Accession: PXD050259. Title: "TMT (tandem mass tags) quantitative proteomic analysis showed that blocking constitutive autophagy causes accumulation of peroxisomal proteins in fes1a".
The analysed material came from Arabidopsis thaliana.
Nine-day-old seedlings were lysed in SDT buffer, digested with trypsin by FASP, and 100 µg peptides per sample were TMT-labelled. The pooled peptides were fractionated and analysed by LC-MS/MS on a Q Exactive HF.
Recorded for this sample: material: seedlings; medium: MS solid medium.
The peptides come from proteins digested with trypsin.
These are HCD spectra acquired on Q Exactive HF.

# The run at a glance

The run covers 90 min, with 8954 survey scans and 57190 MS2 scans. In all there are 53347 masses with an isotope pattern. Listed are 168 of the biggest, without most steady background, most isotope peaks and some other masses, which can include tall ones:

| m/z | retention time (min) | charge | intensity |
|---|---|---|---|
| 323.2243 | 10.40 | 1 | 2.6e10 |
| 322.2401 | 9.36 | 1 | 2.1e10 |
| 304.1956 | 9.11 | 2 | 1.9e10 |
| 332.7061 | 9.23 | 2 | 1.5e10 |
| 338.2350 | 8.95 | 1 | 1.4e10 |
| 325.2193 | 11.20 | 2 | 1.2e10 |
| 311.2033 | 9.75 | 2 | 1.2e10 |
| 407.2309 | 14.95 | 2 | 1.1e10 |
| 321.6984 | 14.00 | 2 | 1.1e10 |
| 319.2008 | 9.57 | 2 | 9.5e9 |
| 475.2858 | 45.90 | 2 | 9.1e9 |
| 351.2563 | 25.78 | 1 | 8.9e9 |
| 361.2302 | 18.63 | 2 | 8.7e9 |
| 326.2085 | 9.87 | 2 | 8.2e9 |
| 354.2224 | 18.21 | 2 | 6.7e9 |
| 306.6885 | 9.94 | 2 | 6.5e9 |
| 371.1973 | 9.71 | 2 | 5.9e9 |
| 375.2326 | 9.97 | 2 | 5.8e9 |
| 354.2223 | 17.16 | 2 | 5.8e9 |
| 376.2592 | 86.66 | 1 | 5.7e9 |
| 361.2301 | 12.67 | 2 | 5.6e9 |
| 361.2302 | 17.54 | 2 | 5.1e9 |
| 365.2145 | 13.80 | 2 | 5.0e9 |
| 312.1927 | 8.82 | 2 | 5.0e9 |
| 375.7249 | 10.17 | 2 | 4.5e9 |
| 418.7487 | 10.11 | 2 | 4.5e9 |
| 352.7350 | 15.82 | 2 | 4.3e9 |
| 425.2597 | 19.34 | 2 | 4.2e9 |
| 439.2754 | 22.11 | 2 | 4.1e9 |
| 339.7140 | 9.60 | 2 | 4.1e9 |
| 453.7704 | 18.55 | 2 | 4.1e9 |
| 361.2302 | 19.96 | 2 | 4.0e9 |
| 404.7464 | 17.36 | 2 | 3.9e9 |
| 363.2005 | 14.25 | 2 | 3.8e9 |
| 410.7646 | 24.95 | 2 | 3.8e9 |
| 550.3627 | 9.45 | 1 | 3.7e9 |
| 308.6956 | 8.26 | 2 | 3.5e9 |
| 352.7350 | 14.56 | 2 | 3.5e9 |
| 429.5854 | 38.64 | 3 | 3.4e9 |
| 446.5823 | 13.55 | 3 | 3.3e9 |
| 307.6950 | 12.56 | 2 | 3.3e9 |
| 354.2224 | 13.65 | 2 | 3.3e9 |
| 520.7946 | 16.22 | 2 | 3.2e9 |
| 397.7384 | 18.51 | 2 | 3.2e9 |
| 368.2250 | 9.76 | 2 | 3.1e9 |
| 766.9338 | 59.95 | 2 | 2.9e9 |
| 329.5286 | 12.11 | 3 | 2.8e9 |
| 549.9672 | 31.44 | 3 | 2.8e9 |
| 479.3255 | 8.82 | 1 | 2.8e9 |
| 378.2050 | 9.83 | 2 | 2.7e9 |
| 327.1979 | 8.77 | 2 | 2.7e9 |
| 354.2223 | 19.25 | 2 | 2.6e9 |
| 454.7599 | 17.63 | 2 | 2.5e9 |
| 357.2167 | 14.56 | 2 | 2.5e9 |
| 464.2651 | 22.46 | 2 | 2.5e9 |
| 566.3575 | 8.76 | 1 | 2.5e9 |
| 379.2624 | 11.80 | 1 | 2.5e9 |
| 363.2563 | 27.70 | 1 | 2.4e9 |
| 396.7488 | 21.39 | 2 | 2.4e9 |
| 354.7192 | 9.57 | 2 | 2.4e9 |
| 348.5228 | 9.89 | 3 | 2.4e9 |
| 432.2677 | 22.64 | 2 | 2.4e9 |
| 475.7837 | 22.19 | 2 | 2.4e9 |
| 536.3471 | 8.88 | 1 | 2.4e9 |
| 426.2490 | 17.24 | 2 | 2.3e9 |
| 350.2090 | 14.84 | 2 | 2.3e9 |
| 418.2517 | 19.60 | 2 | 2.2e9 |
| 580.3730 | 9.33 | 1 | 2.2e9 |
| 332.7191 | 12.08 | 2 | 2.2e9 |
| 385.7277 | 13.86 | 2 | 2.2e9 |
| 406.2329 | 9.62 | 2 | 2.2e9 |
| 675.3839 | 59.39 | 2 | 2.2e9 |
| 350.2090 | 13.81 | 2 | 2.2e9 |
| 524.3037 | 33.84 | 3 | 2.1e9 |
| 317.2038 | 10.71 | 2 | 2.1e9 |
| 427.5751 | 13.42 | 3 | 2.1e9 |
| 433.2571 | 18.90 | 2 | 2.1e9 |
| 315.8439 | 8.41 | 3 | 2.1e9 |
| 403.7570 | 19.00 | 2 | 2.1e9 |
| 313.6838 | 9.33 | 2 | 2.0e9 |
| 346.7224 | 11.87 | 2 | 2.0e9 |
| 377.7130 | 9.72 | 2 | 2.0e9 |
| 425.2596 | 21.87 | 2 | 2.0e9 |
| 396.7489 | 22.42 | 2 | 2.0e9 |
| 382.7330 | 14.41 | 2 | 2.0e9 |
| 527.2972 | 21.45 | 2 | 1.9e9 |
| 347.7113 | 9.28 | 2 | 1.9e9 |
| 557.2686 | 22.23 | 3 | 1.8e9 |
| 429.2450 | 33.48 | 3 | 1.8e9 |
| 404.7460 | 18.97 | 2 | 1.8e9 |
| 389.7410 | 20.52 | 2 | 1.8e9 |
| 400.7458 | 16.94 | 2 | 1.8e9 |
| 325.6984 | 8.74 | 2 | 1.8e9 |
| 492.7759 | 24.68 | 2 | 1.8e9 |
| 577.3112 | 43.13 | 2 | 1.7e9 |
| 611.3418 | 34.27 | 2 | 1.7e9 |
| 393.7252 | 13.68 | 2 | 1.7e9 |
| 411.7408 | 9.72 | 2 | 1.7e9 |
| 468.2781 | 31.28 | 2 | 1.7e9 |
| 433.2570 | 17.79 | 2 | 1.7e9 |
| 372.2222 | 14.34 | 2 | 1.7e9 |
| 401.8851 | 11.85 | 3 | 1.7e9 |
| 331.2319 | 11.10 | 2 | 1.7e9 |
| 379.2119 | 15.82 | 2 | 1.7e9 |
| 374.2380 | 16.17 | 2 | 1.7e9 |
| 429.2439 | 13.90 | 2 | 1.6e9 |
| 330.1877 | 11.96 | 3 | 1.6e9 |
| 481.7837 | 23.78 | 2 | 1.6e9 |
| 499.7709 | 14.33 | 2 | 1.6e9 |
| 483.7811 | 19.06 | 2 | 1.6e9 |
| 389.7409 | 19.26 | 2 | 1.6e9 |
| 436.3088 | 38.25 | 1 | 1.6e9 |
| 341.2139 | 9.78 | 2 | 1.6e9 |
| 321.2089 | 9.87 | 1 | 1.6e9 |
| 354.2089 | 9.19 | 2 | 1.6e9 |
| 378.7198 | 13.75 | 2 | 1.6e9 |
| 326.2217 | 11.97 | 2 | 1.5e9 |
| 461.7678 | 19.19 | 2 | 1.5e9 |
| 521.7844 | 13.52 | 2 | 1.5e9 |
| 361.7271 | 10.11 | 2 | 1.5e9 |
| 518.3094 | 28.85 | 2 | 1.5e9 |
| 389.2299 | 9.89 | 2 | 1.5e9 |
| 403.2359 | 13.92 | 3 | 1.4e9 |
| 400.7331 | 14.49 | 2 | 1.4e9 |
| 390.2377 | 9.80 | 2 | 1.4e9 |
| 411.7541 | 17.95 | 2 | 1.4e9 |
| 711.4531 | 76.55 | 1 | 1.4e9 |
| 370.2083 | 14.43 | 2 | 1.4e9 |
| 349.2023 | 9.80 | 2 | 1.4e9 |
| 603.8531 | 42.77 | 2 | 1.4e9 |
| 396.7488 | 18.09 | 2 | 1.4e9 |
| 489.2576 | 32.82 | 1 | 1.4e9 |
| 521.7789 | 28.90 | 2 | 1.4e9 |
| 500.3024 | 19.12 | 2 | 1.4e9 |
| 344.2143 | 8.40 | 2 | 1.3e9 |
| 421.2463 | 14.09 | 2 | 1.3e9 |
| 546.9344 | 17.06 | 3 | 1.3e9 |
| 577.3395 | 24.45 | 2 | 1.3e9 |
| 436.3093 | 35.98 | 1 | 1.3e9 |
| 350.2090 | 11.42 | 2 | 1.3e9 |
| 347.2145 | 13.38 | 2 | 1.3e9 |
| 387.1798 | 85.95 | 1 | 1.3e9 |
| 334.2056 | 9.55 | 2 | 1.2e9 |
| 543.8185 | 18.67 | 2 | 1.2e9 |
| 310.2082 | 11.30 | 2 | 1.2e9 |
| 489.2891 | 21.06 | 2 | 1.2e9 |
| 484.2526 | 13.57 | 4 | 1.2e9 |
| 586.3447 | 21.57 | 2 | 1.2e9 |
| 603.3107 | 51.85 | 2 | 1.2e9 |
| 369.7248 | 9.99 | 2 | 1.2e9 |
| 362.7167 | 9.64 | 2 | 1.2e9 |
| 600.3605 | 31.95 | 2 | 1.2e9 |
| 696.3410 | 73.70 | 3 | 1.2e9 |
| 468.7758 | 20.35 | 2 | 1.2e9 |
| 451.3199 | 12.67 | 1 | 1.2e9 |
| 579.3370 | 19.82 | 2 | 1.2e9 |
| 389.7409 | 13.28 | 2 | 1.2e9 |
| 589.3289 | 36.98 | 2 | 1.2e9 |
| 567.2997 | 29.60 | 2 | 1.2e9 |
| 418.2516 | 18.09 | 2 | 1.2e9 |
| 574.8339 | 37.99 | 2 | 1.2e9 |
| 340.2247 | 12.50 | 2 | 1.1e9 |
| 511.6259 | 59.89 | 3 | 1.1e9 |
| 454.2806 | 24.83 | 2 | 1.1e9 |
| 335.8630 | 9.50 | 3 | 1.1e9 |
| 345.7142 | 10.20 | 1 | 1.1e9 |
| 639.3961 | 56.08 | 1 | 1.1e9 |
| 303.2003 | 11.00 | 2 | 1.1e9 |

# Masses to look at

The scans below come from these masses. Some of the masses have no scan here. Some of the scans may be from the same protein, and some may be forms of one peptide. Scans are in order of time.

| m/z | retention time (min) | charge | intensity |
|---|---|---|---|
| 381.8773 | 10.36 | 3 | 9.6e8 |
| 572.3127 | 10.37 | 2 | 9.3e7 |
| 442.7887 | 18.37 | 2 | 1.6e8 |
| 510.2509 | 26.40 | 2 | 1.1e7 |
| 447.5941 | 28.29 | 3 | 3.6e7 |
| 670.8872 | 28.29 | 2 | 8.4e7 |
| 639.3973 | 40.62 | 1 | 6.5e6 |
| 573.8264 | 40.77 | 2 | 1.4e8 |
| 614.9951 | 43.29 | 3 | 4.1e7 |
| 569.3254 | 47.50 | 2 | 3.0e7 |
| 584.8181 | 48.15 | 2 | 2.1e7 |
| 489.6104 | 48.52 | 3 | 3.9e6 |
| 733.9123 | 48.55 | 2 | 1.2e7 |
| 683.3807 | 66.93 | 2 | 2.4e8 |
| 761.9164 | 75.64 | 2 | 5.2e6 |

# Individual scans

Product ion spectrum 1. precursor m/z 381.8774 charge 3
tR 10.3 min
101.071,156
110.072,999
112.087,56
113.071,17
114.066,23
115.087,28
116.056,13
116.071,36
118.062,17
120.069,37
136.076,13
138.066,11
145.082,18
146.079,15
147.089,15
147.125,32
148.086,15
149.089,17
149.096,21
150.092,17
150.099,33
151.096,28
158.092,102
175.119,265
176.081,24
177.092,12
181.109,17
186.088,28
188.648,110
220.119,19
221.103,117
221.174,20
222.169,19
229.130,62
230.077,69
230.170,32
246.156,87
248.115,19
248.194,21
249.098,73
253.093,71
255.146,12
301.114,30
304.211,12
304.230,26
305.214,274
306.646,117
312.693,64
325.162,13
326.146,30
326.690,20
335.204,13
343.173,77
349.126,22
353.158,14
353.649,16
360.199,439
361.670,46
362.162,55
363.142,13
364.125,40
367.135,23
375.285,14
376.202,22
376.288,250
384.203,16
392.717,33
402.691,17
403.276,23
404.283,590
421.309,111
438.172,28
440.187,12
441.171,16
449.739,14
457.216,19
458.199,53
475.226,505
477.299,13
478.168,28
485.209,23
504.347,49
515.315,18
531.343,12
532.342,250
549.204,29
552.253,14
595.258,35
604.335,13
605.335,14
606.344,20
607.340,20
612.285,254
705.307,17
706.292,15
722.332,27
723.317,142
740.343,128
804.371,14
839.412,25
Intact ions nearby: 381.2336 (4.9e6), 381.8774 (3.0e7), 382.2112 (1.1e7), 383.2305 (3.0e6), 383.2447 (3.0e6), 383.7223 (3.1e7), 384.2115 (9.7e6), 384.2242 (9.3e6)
Proposed sequence: (tmtpro)-VQHDNAR (confident)
From: Glutamate dehydrogenase 2 (GDH2, Q38946) (or a close relative)
Fragment annotation: H immonium (110.072); b1 (404.283); y4 (475.226); y3 (360.199); tag ion (305.214); y1 (175.119); y5 (612.285); a1 (376.288); b2 (532.342); Q immonium (101.071); y6-17 (723.317); y6 (740.343); y5^2 (306.646); y1-17 (158.092); y2 (246.156); y3-17 (343.173); HD internal (253.093); DN internal (230.077); y2-17 (229.130); R-17 immonium (112.087); y6-17^2 (362.162); y4-17 (458.199); a2 (504.347); y6-18^2 (361.670); y5-17 (595.258); b4^2 (392.717); DNA internal (301.114); NA internal (186.088); HDNA internal (438.172); y6-18 (722.332); HDN internal (367.135); p-17^3 (376.202); b3-17^2 (326.690); y4-18 (457.216); b2-17 (515.315); b4-17^2 (384.203); b5^2 (449.739); b3^2 (335.204)

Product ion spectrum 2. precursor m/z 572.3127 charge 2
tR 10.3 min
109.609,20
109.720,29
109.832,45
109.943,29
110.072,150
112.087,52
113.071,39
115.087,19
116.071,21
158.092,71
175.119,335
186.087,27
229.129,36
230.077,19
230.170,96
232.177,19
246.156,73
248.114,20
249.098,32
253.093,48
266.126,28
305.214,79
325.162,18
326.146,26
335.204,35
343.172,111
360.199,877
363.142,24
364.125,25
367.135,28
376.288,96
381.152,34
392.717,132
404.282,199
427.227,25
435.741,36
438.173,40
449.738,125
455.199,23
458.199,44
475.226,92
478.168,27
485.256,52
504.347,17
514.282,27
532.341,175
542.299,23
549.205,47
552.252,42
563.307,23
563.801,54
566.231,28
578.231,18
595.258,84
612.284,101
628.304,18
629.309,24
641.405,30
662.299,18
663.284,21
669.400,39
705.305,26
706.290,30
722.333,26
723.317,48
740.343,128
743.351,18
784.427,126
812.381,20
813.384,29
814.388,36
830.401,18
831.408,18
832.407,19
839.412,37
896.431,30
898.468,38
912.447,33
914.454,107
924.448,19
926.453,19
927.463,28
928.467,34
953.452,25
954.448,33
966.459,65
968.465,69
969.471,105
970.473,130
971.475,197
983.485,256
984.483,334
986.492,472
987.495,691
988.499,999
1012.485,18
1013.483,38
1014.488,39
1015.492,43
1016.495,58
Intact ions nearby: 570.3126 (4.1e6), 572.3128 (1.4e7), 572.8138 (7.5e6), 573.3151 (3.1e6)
Same neutral mass as scan 1, in a different charge state and at about the same time. The peaks in common include that scan's b4^2, b5^2, y1, y2, y3, y4, y5 and y6.
Proposed sequence: (tmtpro)-VQHDNAR (confident)
From: Glutamate dehydrogenase 2 (GDH2, Q38946) (or a close relative)
Fragment annotation: y3 (360.199); y1 (175.119); b1 (404.282); b2 (532.341); H immonium (110.072); b4^2 (392.717); y6 (740.343); b4 (784.427); b5^2 (449.738); y3-17 (343.172); y5 (612.284); a1 (376.288); y4 (475.226); y5-17 (595.258); tag ion (305.214); y2 (246.156); y1-17 (158.092); p-17^2 (563.801); R-17 immonium (112.087); b6^2 (485.256); y6-17 (723.317); y4-17 (458.199); HDNA internal (438.173); b3 (669.400); b5 (898.468); y2-17 (229.129); QHD internal (381.152); a3 (641.405); HDN internal (367.135); y6-18 (722.333); p-18^2 (563.307); a2 (504.347)

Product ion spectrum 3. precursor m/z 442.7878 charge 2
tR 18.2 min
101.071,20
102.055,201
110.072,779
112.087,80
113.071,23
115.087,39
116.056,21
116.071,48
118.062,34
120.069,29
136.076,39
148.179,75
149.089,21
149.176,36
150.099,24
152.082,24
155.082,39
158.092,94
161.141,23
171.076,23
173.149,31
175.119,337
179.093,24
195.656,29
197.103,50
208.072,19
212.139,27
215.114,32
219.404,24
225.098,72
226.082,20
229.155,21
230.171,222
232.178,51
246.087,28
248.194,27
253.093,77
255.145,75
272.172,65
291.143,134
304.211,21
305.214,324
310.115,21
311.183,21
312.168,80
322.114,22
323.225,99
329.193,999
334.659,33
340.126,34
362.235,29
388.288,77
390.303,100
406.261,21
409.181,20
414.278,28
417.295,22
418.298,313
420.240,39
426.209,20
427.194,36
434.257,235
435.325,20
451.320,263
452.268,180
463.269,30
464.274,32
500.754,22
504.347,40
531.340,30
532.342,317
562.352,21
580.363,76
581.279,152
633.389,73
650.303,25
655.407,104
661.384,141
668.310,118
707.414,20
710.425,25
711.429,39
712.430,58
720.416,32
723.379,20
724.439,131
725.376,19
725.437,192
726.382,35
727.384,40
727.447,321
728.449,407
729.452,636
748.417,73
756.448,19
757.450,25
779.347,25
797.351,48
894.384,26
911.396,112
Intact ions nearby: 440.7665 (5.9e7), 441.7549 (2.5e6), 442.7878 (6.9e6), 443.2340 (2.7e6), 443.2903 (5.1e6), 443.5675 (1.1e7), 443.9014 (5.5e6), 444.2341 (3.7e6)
Proposed sequence: none found
Several fragments fit a peptide of similar m/z: (tmtpro)-LNESHDGPR (3+), giving y1 (175.119); y2 (272.172); y3 (329.193); b2 (532.342); y5 (581.279); b3 (661.384); y6 (668.310); b4 (748.417); y7 (797.351); y8 (911.396)

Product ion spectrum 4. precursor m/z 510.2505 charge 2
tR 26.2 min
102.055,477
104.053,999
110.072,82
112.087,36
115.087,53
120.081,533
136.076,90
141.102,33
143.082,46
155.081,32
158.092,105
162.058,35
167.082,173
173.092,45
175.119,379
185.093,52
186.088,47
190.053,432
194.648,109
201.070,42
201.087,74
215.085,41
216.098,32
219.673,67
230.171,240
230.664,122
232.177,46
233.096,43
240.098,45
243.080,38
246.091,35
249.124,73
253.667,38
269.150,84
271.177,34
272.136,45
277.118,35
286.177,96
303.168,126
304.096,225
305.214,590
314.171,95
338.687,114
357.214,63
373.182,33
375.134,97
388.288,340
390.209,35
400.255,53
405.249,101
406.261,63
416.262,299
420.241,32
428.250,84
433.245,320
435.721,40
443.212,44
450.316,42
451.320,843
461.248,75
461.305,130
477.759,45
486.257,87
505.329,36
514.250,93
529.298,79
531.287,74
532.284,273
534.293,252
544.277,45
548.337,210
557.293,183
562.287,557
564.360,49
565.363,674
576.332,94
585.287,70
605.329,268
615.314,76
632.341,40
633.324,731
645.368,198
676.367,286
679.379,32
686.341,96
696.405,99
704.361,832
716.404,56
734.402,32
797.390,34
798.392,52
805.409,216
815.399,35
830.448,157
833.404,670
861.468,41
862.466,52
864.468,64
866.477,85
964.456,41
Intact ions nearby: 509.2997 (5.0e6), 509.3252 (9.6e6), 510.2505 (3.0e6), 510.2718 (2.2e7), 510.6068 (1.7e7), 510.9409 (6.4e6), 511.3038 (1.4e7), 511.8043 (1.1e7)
Proposed sequence: (ac)-M(ox)NALAATNR (confident)
From: Glutamate dehydrogenase 2 (GDH2, Q38946) (or a close relative)
Fragment annotation: M immonium (104.053); b1 (190.053); y1 (175.119); y5 (532.284); b2 (304.096); y6 (645.368); y8 (830.448); y1-17 (158.092); b3 (375.134); y4 (461.248); y7 (716.404); b2-64 (240.098); y2-17 (272.136); R-17 immonium (112.087); y3 (390.209); a1 (162.058); y3-17 (373.182)

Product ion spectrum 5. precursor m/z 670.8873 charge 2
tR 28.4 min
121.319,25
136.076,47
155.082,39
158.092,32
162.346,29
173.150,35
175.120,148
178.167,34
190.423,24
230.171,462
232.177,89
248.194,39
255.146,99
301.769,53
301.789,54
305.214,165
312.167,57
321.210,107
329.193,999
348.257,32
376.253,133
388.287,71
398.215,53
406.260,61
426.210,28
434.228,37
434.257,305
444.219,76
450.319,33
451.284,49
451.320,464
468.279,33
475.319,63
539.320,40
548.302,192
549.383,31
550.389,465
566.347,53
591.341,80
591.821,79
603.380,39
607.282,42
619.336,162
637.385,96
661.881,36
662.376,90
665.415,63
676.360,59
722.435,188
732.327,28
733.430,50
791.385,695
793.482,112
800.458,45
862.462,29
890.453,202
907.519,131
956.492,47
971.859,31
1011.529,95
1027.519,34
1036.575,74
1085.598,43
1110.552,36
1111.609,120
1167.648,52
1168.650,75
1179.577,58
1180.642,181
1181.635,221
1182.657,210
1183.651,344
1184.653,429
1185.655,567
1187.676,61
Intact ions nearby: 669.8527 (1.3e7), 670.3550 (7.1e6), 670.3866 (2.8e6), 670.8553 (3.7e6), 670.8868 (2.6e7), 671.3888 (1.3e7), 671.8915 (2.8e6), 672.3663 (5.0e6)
Proposed sequence: (tmtpro)-ENAGDVK(tmtpro) (confident)
From: Glutamate dehydrogenase 2 (GDH2, Q38946)
Fragment annotation: b5 (791.385); y2 (550.389); y1 (451.320); b1 (434.257); b6 (890.453); b2 (548.302); y4 (722.435); tag ion (305.214); b3 (619.336); y6 (907.519); y5 (793.482); p-17^2 (662.376); a3 (591.341); y3 (665.415); a1 (406.260); b4 (676.360); p-18^2 (661.881); a6 (862.462)

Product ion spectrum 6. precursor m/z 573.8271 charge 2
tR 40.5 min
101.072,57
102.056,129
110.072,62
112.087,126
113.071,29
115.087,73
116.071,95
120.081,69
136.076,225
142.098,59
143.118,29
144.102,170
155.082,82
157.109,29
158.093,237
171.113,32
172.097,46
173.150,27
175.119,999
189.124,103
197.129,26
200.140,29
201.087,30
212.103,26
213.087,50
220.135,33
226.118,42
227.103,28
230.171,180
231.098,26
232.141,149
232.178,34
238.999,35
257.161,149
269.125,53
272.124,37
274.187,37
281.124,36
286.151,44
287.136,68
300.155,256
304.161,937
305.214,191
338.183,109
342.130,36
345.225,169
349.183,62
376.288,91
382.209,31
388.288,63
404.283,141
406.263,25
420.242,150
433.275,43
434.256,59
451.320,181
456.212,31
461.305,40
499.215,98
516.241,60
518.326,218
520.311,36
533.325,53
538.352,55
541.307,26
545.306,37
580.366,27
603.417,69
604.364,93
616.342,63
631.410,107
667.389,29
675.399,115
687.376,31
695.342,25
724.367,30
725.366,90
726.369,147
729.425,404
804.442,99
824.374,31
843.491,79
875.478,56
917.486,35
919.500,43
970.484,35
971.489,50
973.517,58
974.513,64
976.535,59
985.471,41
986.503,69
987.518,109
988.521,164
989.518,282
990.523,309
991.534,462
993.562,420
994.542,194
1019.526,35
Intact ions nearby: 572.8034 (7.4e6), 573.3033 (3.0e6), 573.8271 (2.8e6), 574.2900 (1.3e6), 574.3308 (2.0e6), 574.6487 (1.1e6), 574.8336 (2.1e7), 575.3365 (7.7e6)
Proposed sequence: (tmtpro)-VNIPDER (probable)
From: Obg-like ATPase 1 (YchF1, Q9SA73)
Fragment annotation: y1 (175.119); y2 (304.161); y1-17 (158.093); b2 (518.326); tag ion (305.214); b1 (404.283); E immonium (102.056); R-17 immonium (112.087); b3 (631.410); y4-17 (499.215); a1 (376.288); b5 (843.491); a3 (603.417); y2-17 (287.136); y4 (516.241); y2-18 (286.151); PDE internal (342.130); y1-18 (157.109)

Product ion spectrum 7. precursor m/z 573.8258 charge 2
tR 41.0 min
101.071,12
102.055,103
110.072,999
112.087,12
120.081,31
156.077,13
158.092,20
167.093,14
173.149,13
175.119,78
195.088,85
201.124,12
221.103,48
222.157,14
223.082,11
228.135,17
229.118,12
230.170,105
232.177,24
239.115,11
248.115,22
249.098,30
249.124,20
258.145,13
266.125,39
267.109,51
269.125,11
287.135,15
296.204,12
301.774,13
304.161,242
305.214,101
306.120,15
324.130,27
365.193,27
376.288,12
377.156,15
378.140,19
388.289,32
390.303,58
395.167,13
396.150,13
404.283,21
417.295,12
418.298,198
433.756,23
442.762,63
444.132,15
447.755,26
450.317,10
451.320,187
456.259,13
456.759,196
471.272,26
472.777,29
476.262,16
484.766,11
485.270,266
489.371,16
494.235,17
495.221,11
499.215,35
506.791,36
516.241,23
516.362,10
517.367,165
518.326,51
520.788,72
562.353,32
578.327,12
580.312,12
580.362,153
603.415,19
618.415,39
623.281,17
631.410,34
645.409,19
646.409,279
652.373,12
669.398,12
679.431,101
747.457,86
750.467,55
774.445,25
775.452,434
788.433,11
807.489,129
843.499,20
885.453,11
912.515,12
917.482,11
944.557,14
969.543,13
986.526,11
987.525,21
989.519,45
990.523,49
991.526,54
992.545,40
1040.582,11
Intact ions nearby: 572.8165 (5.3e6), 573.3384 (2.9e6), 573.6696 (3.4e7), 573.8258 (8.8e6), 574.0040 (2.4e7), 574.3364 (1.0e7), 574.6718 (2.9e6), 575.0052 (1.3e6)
Same precursor as scan 6. Recurring here: scan 6's b1, b2, b3, y1, y2 and y4.
Proposed sequence: (tmtpro)-VNIPDER (probable)
From: Obg-like ATPase 1 (YchF1, Q9SA73)
Fragment annotation: y2 (304.161); E immonium (102.055); tag ion (305.214); y1 (175.119); b2 (518.326); y4-17 (499.215); b3 (631.410); y4 (516.241); b1 (404.283); y1-17 (158.092); a3 (603.415); y2-17 (287.135); R-17 immonium (112.087); a1 (376.288)

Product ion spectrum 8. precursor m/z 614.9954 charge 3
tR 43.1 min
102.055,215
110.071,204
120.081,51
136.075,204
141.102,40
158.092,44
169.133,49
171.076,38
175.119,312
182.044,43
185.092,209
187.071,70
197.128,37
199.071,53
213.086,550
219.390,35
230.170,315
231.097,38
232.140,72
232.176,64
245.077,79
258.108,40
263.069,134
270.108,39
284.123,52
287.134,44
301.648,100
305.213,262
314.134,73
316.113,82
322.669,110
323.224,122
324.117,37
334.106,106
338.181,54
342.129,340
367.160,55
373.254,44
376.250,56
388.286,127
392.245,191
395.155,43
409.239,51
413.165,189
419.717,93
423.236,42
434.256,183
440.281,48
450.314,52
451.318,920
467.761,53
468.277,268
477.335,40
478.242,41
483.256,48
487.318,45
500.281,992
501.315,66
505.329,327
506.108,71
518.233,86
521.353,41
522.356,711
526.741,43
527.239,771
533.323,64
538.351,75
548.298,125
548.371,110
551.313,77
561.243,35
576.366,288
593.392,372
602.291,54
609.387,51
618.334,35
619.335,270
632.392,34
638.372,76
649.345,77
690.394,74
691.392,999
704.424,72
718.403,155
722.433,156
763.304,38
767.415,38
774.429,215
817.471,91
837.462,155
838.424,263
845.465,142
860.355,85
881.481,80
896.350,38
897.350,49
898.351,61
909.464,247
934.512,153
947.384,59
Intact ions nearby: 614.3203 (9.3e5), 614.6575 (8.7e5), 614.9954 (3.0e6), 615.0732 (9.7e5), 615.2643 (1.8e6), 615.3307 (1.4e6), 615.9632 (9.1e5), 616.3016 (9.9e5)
Proposed sequence: (tmtpro)-SLADM(ox)APDEAAK(tmtpro) (confident)
From: Obg-like ATPase 1 (YchF1, Q9SA73)
Fragment annotation: b4 (691.392); y1 (451.318); y2 (522.356); y3 (593.392); PDE internal (342.129); b2 (505.329); b3 (576.366); b5 (838.424); tag ion (305.213); b6 (909.464); E immonium (102.055); b5-64 (774.429); b1 (392.245); APDE internal (413.165); y4 (722.433); y5 (837.462); y6 (934.512); b6-64 (845.465); a3 (548.371); ADM(ox) internal (334.106); DEA internal (316.113); y4-18 (704.424); y6^2 (467.761); APD internal (284.123); b2-18 (487.318); a2 (477.335); PDE-18 internal (324.117)

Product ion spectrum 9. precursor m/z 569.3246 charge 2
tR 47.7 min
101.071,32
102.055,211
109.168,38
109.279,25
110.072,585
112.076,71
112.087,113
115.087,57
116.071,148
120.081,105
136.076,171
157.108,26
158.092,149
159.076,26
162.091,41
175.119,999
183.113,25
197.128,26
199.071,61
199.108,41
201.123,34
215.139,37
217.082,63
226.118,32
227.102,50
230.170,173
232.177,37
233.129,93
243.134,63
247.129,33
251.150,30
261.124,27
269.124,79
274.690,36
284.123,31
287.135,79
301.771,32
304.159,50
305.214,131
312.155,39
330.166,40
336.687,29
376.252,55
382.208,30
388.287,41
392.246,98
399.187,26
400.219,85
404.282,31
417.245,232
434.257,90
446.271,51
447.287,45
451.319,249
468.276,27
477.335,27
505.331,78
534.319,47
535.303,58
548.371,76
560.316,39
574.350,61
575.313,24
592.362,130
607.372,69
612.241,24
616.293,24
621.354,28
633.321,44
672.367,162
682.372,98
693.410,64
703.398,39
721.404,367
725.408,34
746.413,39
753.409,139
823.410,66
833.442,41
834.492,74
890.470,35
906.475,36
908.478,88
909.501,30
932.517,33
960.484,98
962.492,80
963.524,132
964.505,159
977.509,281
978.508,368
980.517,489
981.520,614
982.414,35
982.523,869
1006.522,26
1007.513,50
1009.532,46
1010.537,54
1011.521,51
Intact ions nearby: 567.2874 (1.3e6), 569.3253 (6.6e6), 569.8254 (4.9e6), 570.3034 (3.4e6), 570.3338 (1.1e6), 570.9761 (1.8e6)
Proposed sequence: (tmtpro)-SLSELER (likely) / (tmtpro)-SISELER (unlikely)
These differ only by I and L, which have the same mass.
From: Glutamate dehydrogenase 2 (GDH2, Q38946) (or a close relative)
Fragment annotation, taking the likeliest candidate: y1 (175.119); b4 (721.404); y3 (417.245); E immonium (102.055); y1-17 (158.092); b6 (963.524); tag ion (305.214); b3 (592.362); R-17 immonium (112.087); b1 (392.246); y3-17 (400.219); y2-17 (287.135); b2 (505.331); b5 (834.492); a4 (693.410); b3-18 (574.350); y2 (304.159); y5 (633.321); LSE internal (330.166); p-18^2 (560.316); LSE-18 internal (312.155); b4-18 (703.398); a2 (477.335); y1-18 (157.108); y5-17 (616.293)
Probably co-isolated: (tmtpro)-AASSSDTLPEGLTR (3+), giving y4 (446.271); b2 (447.287); b3 (534.319); y5 (575.313); b4 (621.354); y6 (672.367); b6 (823.410)

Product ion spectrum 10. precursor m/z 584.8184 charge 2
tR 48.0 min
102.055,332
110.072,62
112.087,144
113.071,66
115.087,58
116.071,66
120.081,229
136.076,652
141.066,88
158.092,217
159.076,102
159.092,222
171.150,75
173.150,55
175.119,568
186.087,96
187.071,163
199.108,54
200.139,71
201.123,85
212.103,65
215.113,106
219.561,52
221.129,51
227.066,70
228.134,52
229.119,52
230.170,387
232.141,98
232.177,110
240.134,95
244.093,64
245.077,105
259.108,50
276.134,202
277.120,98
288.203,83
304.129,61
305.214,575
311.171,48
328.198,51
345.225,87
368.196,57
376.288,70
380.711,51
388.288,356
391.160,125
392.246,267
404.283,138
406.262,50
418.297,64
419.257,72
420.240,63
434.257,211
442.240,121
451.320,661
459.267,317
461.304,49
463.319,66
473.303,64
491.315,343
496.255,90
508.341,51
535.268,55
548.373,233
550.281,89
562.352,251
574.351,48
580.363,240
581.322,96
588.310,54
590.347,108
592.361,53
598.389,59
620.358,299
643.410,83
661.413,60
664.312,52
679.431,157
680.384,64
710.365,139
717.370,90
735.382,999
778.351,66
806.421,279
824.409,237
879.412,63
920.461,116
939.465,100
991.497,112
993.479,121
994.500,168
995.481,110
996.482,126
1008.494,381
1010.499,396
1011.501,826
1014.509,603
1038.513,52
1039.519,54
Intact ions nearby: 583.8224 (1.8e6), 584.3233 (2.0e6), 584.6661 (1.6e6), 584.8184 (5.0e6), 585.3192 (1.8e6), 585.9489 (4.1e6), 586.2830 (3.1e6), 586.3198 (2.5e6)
Proposed sequence: (tmtpro)-EFENLGR (confident)
From: Non-specific lipid transfer protein GPI-anchored 6 (LTPG6, F4I082)
Fragment annotation: y6 (735.382); tag ion (305.214); y1 (175.119); E immonium (102.055); y4 (459.267); b4 (824.409); F immonium (120.081); y1-17 (158.092); b1 (434.257); R-17 immonium (112.087); b3 (710.365); FEN internal (391.160); y4-17 (442.240); b5-17 (920.461); y2-17 (215.113); y2 (232.141); b2 (581.322); y6-18 (717.370); y3 (345.225); y6^2 (368.196); y5 (588.310); y3-17 (328.198); a1 (406.262)

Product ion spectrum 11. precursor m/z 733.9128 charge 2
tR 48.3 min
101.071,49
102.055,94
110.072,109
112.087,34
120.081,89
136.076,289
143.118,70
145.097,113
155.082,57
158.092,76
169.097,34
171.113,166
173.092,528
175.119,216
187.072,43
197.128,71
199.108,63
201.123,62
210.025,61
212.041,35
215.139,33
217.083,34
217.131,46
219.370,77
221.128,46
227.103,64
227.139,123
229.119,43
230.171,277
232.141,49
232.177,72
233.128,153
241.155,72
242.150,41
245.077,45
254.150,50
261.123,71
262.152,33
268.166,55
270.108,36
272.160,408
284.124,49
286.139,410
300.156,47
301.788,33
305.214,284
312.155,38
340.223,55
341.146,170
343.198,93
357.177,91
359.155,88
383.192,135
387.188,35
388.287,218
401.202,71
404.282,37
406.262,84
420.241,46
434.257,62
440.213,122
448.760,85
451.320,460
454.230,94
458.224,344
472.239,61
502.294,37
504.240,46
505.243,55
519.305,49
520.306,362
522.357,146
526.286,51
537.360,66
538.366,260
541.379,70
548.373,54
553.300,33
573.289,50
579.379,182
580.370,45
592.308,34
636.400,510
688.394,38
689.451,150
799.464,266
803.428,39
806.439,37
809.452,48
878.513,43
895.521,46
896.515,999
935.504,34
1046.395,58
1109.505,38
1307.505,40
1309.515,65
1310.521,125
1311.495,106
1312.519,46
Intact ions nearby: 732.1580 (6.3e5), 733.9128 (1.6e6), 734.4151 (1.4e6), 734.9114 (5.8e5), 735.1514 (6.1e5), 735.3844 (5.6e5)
Proposed sequence: TAVADIPYGGAK(tmtpro) (confident)
From: Glutamate dehydrogenase 2 (GDH2, Q38946)
Fragment annotation: y6 (896.515); b2 (173.092); y4 (636.400); y1 (451.320); VAD internal (286.139); b3 (272.160); b5 (458.224); Y immonium (136.076); tag ion (305.214); y5 (799.464); y3 (579.379); AV internal (171.113); PY-28 internal (233.128); y2 (522.357); b5-18 (440.213); a2 (145.097); b4 (343.198); AVAD internal (357.177); y6^2 (448.760); PY internal (261.123); AV-28 internal (143.118); DI-28 internal (201.123); b2-18 (155.082); b3-18 (254.150); ADI internal (300.156); AD internal (187.072); DI internal (229.119); AVA internal (242.150); b6-18 (553.300)

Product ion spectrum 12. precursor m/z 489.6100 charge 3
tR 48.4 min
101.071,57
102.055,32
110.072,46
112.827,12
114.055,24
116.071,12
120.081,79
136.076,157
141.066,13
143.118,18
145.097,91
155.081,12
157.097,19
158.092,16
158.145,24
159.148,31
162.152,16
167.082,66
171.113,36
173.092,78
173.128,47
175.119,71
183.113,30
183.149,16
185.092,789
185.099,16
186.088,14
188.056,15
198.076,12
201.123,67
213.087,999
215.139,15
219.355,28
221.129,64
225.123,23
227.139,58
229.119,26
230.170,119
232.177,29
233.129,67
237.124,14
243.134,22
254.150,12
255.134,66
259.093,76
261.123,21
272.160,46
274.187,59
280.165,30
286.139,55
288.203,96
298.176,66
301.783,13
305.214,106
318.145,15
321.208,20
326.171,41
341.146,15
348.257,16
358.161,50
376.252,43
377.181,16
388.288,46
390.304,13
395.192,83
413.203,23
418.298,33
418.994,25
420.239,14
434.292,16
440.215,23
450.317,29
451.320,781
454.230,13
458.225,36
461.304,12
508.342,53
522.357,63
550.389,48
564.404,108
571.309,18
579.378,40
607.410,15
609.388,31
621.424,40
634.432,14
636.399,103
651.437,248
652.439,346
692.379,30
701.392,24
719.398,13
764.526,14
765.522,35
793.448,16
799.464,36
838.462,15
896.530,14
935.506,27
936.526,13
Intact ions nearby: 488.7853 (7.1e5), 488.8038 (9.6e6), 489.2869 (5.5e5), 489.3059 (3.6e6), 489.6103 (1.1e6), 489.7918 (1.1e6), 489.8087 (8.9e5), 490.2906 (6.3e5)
Same neutral mass as scan 11, in a different charge state and at about the same time. Recurring here: scan 11's b2, b3, b5, y1, y2, y3, y4 and y5.
Proposed sequence: TAVADIPYGGAK(tmtpro) (confident)
From: Glutamate dehydrogenase 2 (GDH2, Q38946)
Fragment annotation: y1 (451.320); Y immonium (136.076); tag ion (305.214); y4 (636.399); a2 (145.097); b2 (173.092); y2 (522.357); VAD internal (286.139); b3 (272.160); DIP internal (326.171); y3 (579.378); y5 (799.464); b5 (458.225); b5-18 (440.215); b6 (571.309); y1-17 (434.292); PYG internal (318.145); GGA internal (186.088); b2-18 (155.081); b3-18 (254.150)

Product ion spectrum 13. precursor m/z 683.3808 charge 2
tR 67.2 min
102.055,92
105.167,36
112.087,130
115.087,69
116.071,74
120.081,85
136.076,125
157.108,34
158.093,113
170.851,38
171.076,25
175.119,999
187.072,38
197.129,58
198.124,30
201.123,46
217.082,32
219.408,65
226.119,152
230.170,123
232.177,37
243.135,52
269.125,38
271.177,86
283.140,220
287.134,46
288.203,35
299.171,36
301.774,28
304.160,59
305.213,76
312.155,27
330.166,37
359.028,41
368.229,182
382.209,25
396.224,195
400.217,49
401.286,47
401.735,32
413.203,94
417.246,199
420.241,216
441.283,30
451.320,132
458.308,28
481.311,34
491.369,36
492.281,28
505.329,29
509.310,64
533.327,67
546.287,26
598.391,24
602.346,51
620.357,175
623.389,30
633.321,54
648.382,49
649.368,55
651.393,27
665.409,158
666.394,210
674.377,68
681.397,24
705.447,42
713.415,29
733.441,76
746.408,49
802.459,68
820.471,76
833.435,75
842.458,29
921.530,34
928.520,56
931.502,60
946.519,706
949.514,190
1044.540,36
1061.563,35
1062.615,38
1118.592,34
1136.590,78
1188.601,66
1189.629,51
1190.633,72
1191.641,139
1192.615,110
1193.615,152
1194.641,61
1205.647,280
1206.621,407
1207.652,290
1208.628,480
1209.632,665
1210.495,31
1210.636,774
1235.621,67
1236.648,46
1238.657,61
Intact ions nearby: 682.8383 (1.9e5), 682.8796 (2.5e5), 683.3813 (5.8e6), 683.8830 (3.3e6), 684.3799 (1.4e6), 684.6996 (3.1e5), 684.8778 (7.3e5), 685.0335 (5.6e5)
Proposed sequence: (tmtpro)-DLSLSELER (confident)
From: Glutamate dehydrogenase 2 (GDH2, Q38946)
Fragment annotation: y1 (175.119); y8 (946.519); b1 (420.241); y3 (417.246); b6 (949.514); b3 (620.357); b8 (1191.641); R-17 immonium (112.087); y1-17 (158.093); E immonium (102.055); b5 (820.471); b4 (733.441); tag ion (305.213); y7 (833.435); b5-18 (802.459); p-18^2 (674.377); b2 (533.327); b6-18 (931.502); y2 (304.160); y5 (633.321); b3-18 (602.346); y6 (746.408); y3-17 (400.217); y2-17 (287.134); a4 (705.447); LSE internal (330.166); y1-18 (157.108); a2 (505.329); LSE-18 internal (312.155); y4 (546.287)

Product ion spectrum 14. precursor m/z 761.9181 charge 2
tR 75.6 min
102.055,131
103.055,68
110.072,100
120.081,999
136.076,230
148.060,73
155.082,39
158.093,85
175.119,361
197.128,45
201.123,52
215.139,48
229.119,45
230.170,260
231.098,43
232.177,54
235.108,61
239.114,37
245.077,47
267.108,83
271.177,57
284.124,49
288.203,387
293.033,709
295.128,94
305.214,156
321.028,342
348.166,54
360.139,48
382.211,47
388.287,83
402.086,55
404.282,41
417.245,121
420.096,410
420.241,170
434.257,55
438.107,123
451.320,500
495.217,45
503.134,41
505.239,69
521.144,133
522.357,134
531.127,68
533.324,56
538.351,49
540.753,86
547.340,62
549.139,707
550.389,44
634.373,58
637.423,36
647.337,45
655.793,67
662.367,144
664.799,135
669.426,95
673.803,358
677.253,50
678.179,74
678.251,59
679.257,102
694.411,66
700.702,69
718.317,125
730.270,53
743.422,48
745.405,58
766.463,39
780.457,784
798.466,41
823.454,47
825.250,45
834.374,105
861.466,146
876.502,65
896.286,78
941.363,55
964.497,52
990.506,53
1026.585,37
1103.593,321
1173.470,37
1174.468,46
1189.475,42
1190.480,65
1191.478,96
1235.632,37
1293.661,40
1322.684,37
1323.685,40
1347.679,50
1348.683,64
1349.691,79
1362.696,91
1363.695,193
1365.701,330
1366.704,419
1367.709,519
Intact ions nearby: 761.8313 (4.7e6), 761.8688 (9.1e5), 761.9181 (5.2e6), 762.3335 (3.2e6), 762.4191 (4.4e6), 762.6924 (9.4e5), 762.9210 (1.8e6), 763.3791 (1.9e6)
Proposed sequence: (tmtpro)-DLETITEELR (confident)
From: Obg-like ATPase 1 (YchF1, Q9SA73)
Fragment annotation: y2 (288.203); y1 (175.119); y9 (1103.593); b1 (420.241); tag ion (305.214); y7 (861.466); b3 (662.367); E immonium (102.055); y3 (417.245); y1-17 (158.093); b5 (876.502); a3 (634.373); b4-18 (745.405); y2-17 (271.177); b2 (533.324); y8 (990.506); y5 (647.337); b8 (1235.632)

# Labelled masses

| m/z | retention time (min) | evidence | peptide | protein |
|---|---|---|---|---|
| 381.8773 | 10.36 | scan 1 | (tmtpro)-VQHDNAR | GDH2 (or a close relative) |
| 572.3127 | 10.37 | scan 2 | (tmtpro)-VQHDNAR | GDH2 (or a close relative) |
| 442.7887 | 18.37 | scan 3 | unknown | - |
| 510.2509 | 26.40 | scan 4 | (ac)-M(ox)NALAATNR | GDH2 (or a close relative) |
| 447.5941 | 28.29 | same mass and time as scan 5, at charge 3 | (tmtpro)-ENAGDVK(tmtpro) | GDH2 |
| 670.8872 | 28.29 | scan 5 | (tmtpro)-ENAGDVK(tmtpro) | GDH2 |
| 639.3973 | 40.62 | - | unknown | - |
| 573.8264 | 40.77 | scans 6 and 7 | (tmtpro)-VNIPDER | YchF1 |
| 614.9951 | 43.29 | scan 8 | (tmtpro)-SLADM(ox)APDEAAK(tmtpro) | YchF1 |
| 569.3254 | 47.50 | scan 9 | (tmtpro)-SLSELER (I or L uncertain) | GDH2 (or a close relative) |
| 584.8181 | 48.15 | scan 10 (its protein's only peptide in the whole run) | (tmtpro)-EFENLGR | LTPG6 (rests on one peptide) |
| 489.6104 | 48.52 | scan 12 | TAVADIPYGGAK(tmtpro) | GDH2 |
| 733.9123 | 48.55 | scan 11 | TAVADIPYGGAK(tmtpro) | GDH2 |
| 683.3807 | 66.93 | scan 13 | (tmtpro)-DLSLSELER | GDH2 |
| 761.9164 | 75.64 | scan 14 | (tmtpro)-DLETITEELR | YchF1 |

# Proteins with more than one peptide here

- Scans 1, 2, 4, 5, 9, 11, 12 and 13: 6 peptides of Glutamate dehydrogenase 2 (GDH2, Q38946). These scans cover residues 1-9, 56-62, 91-102, 111-119 and 297-303 of its 411 residues. 3 of the peptides could also come from a close relative.
- Scans 6, 7, 8 and 14: 3 peptides of Obg-like ATPase 1 (YchF1, Q9SA73). These scans cover residues 66-72, 146-155 and 269-280 of its 394 residues.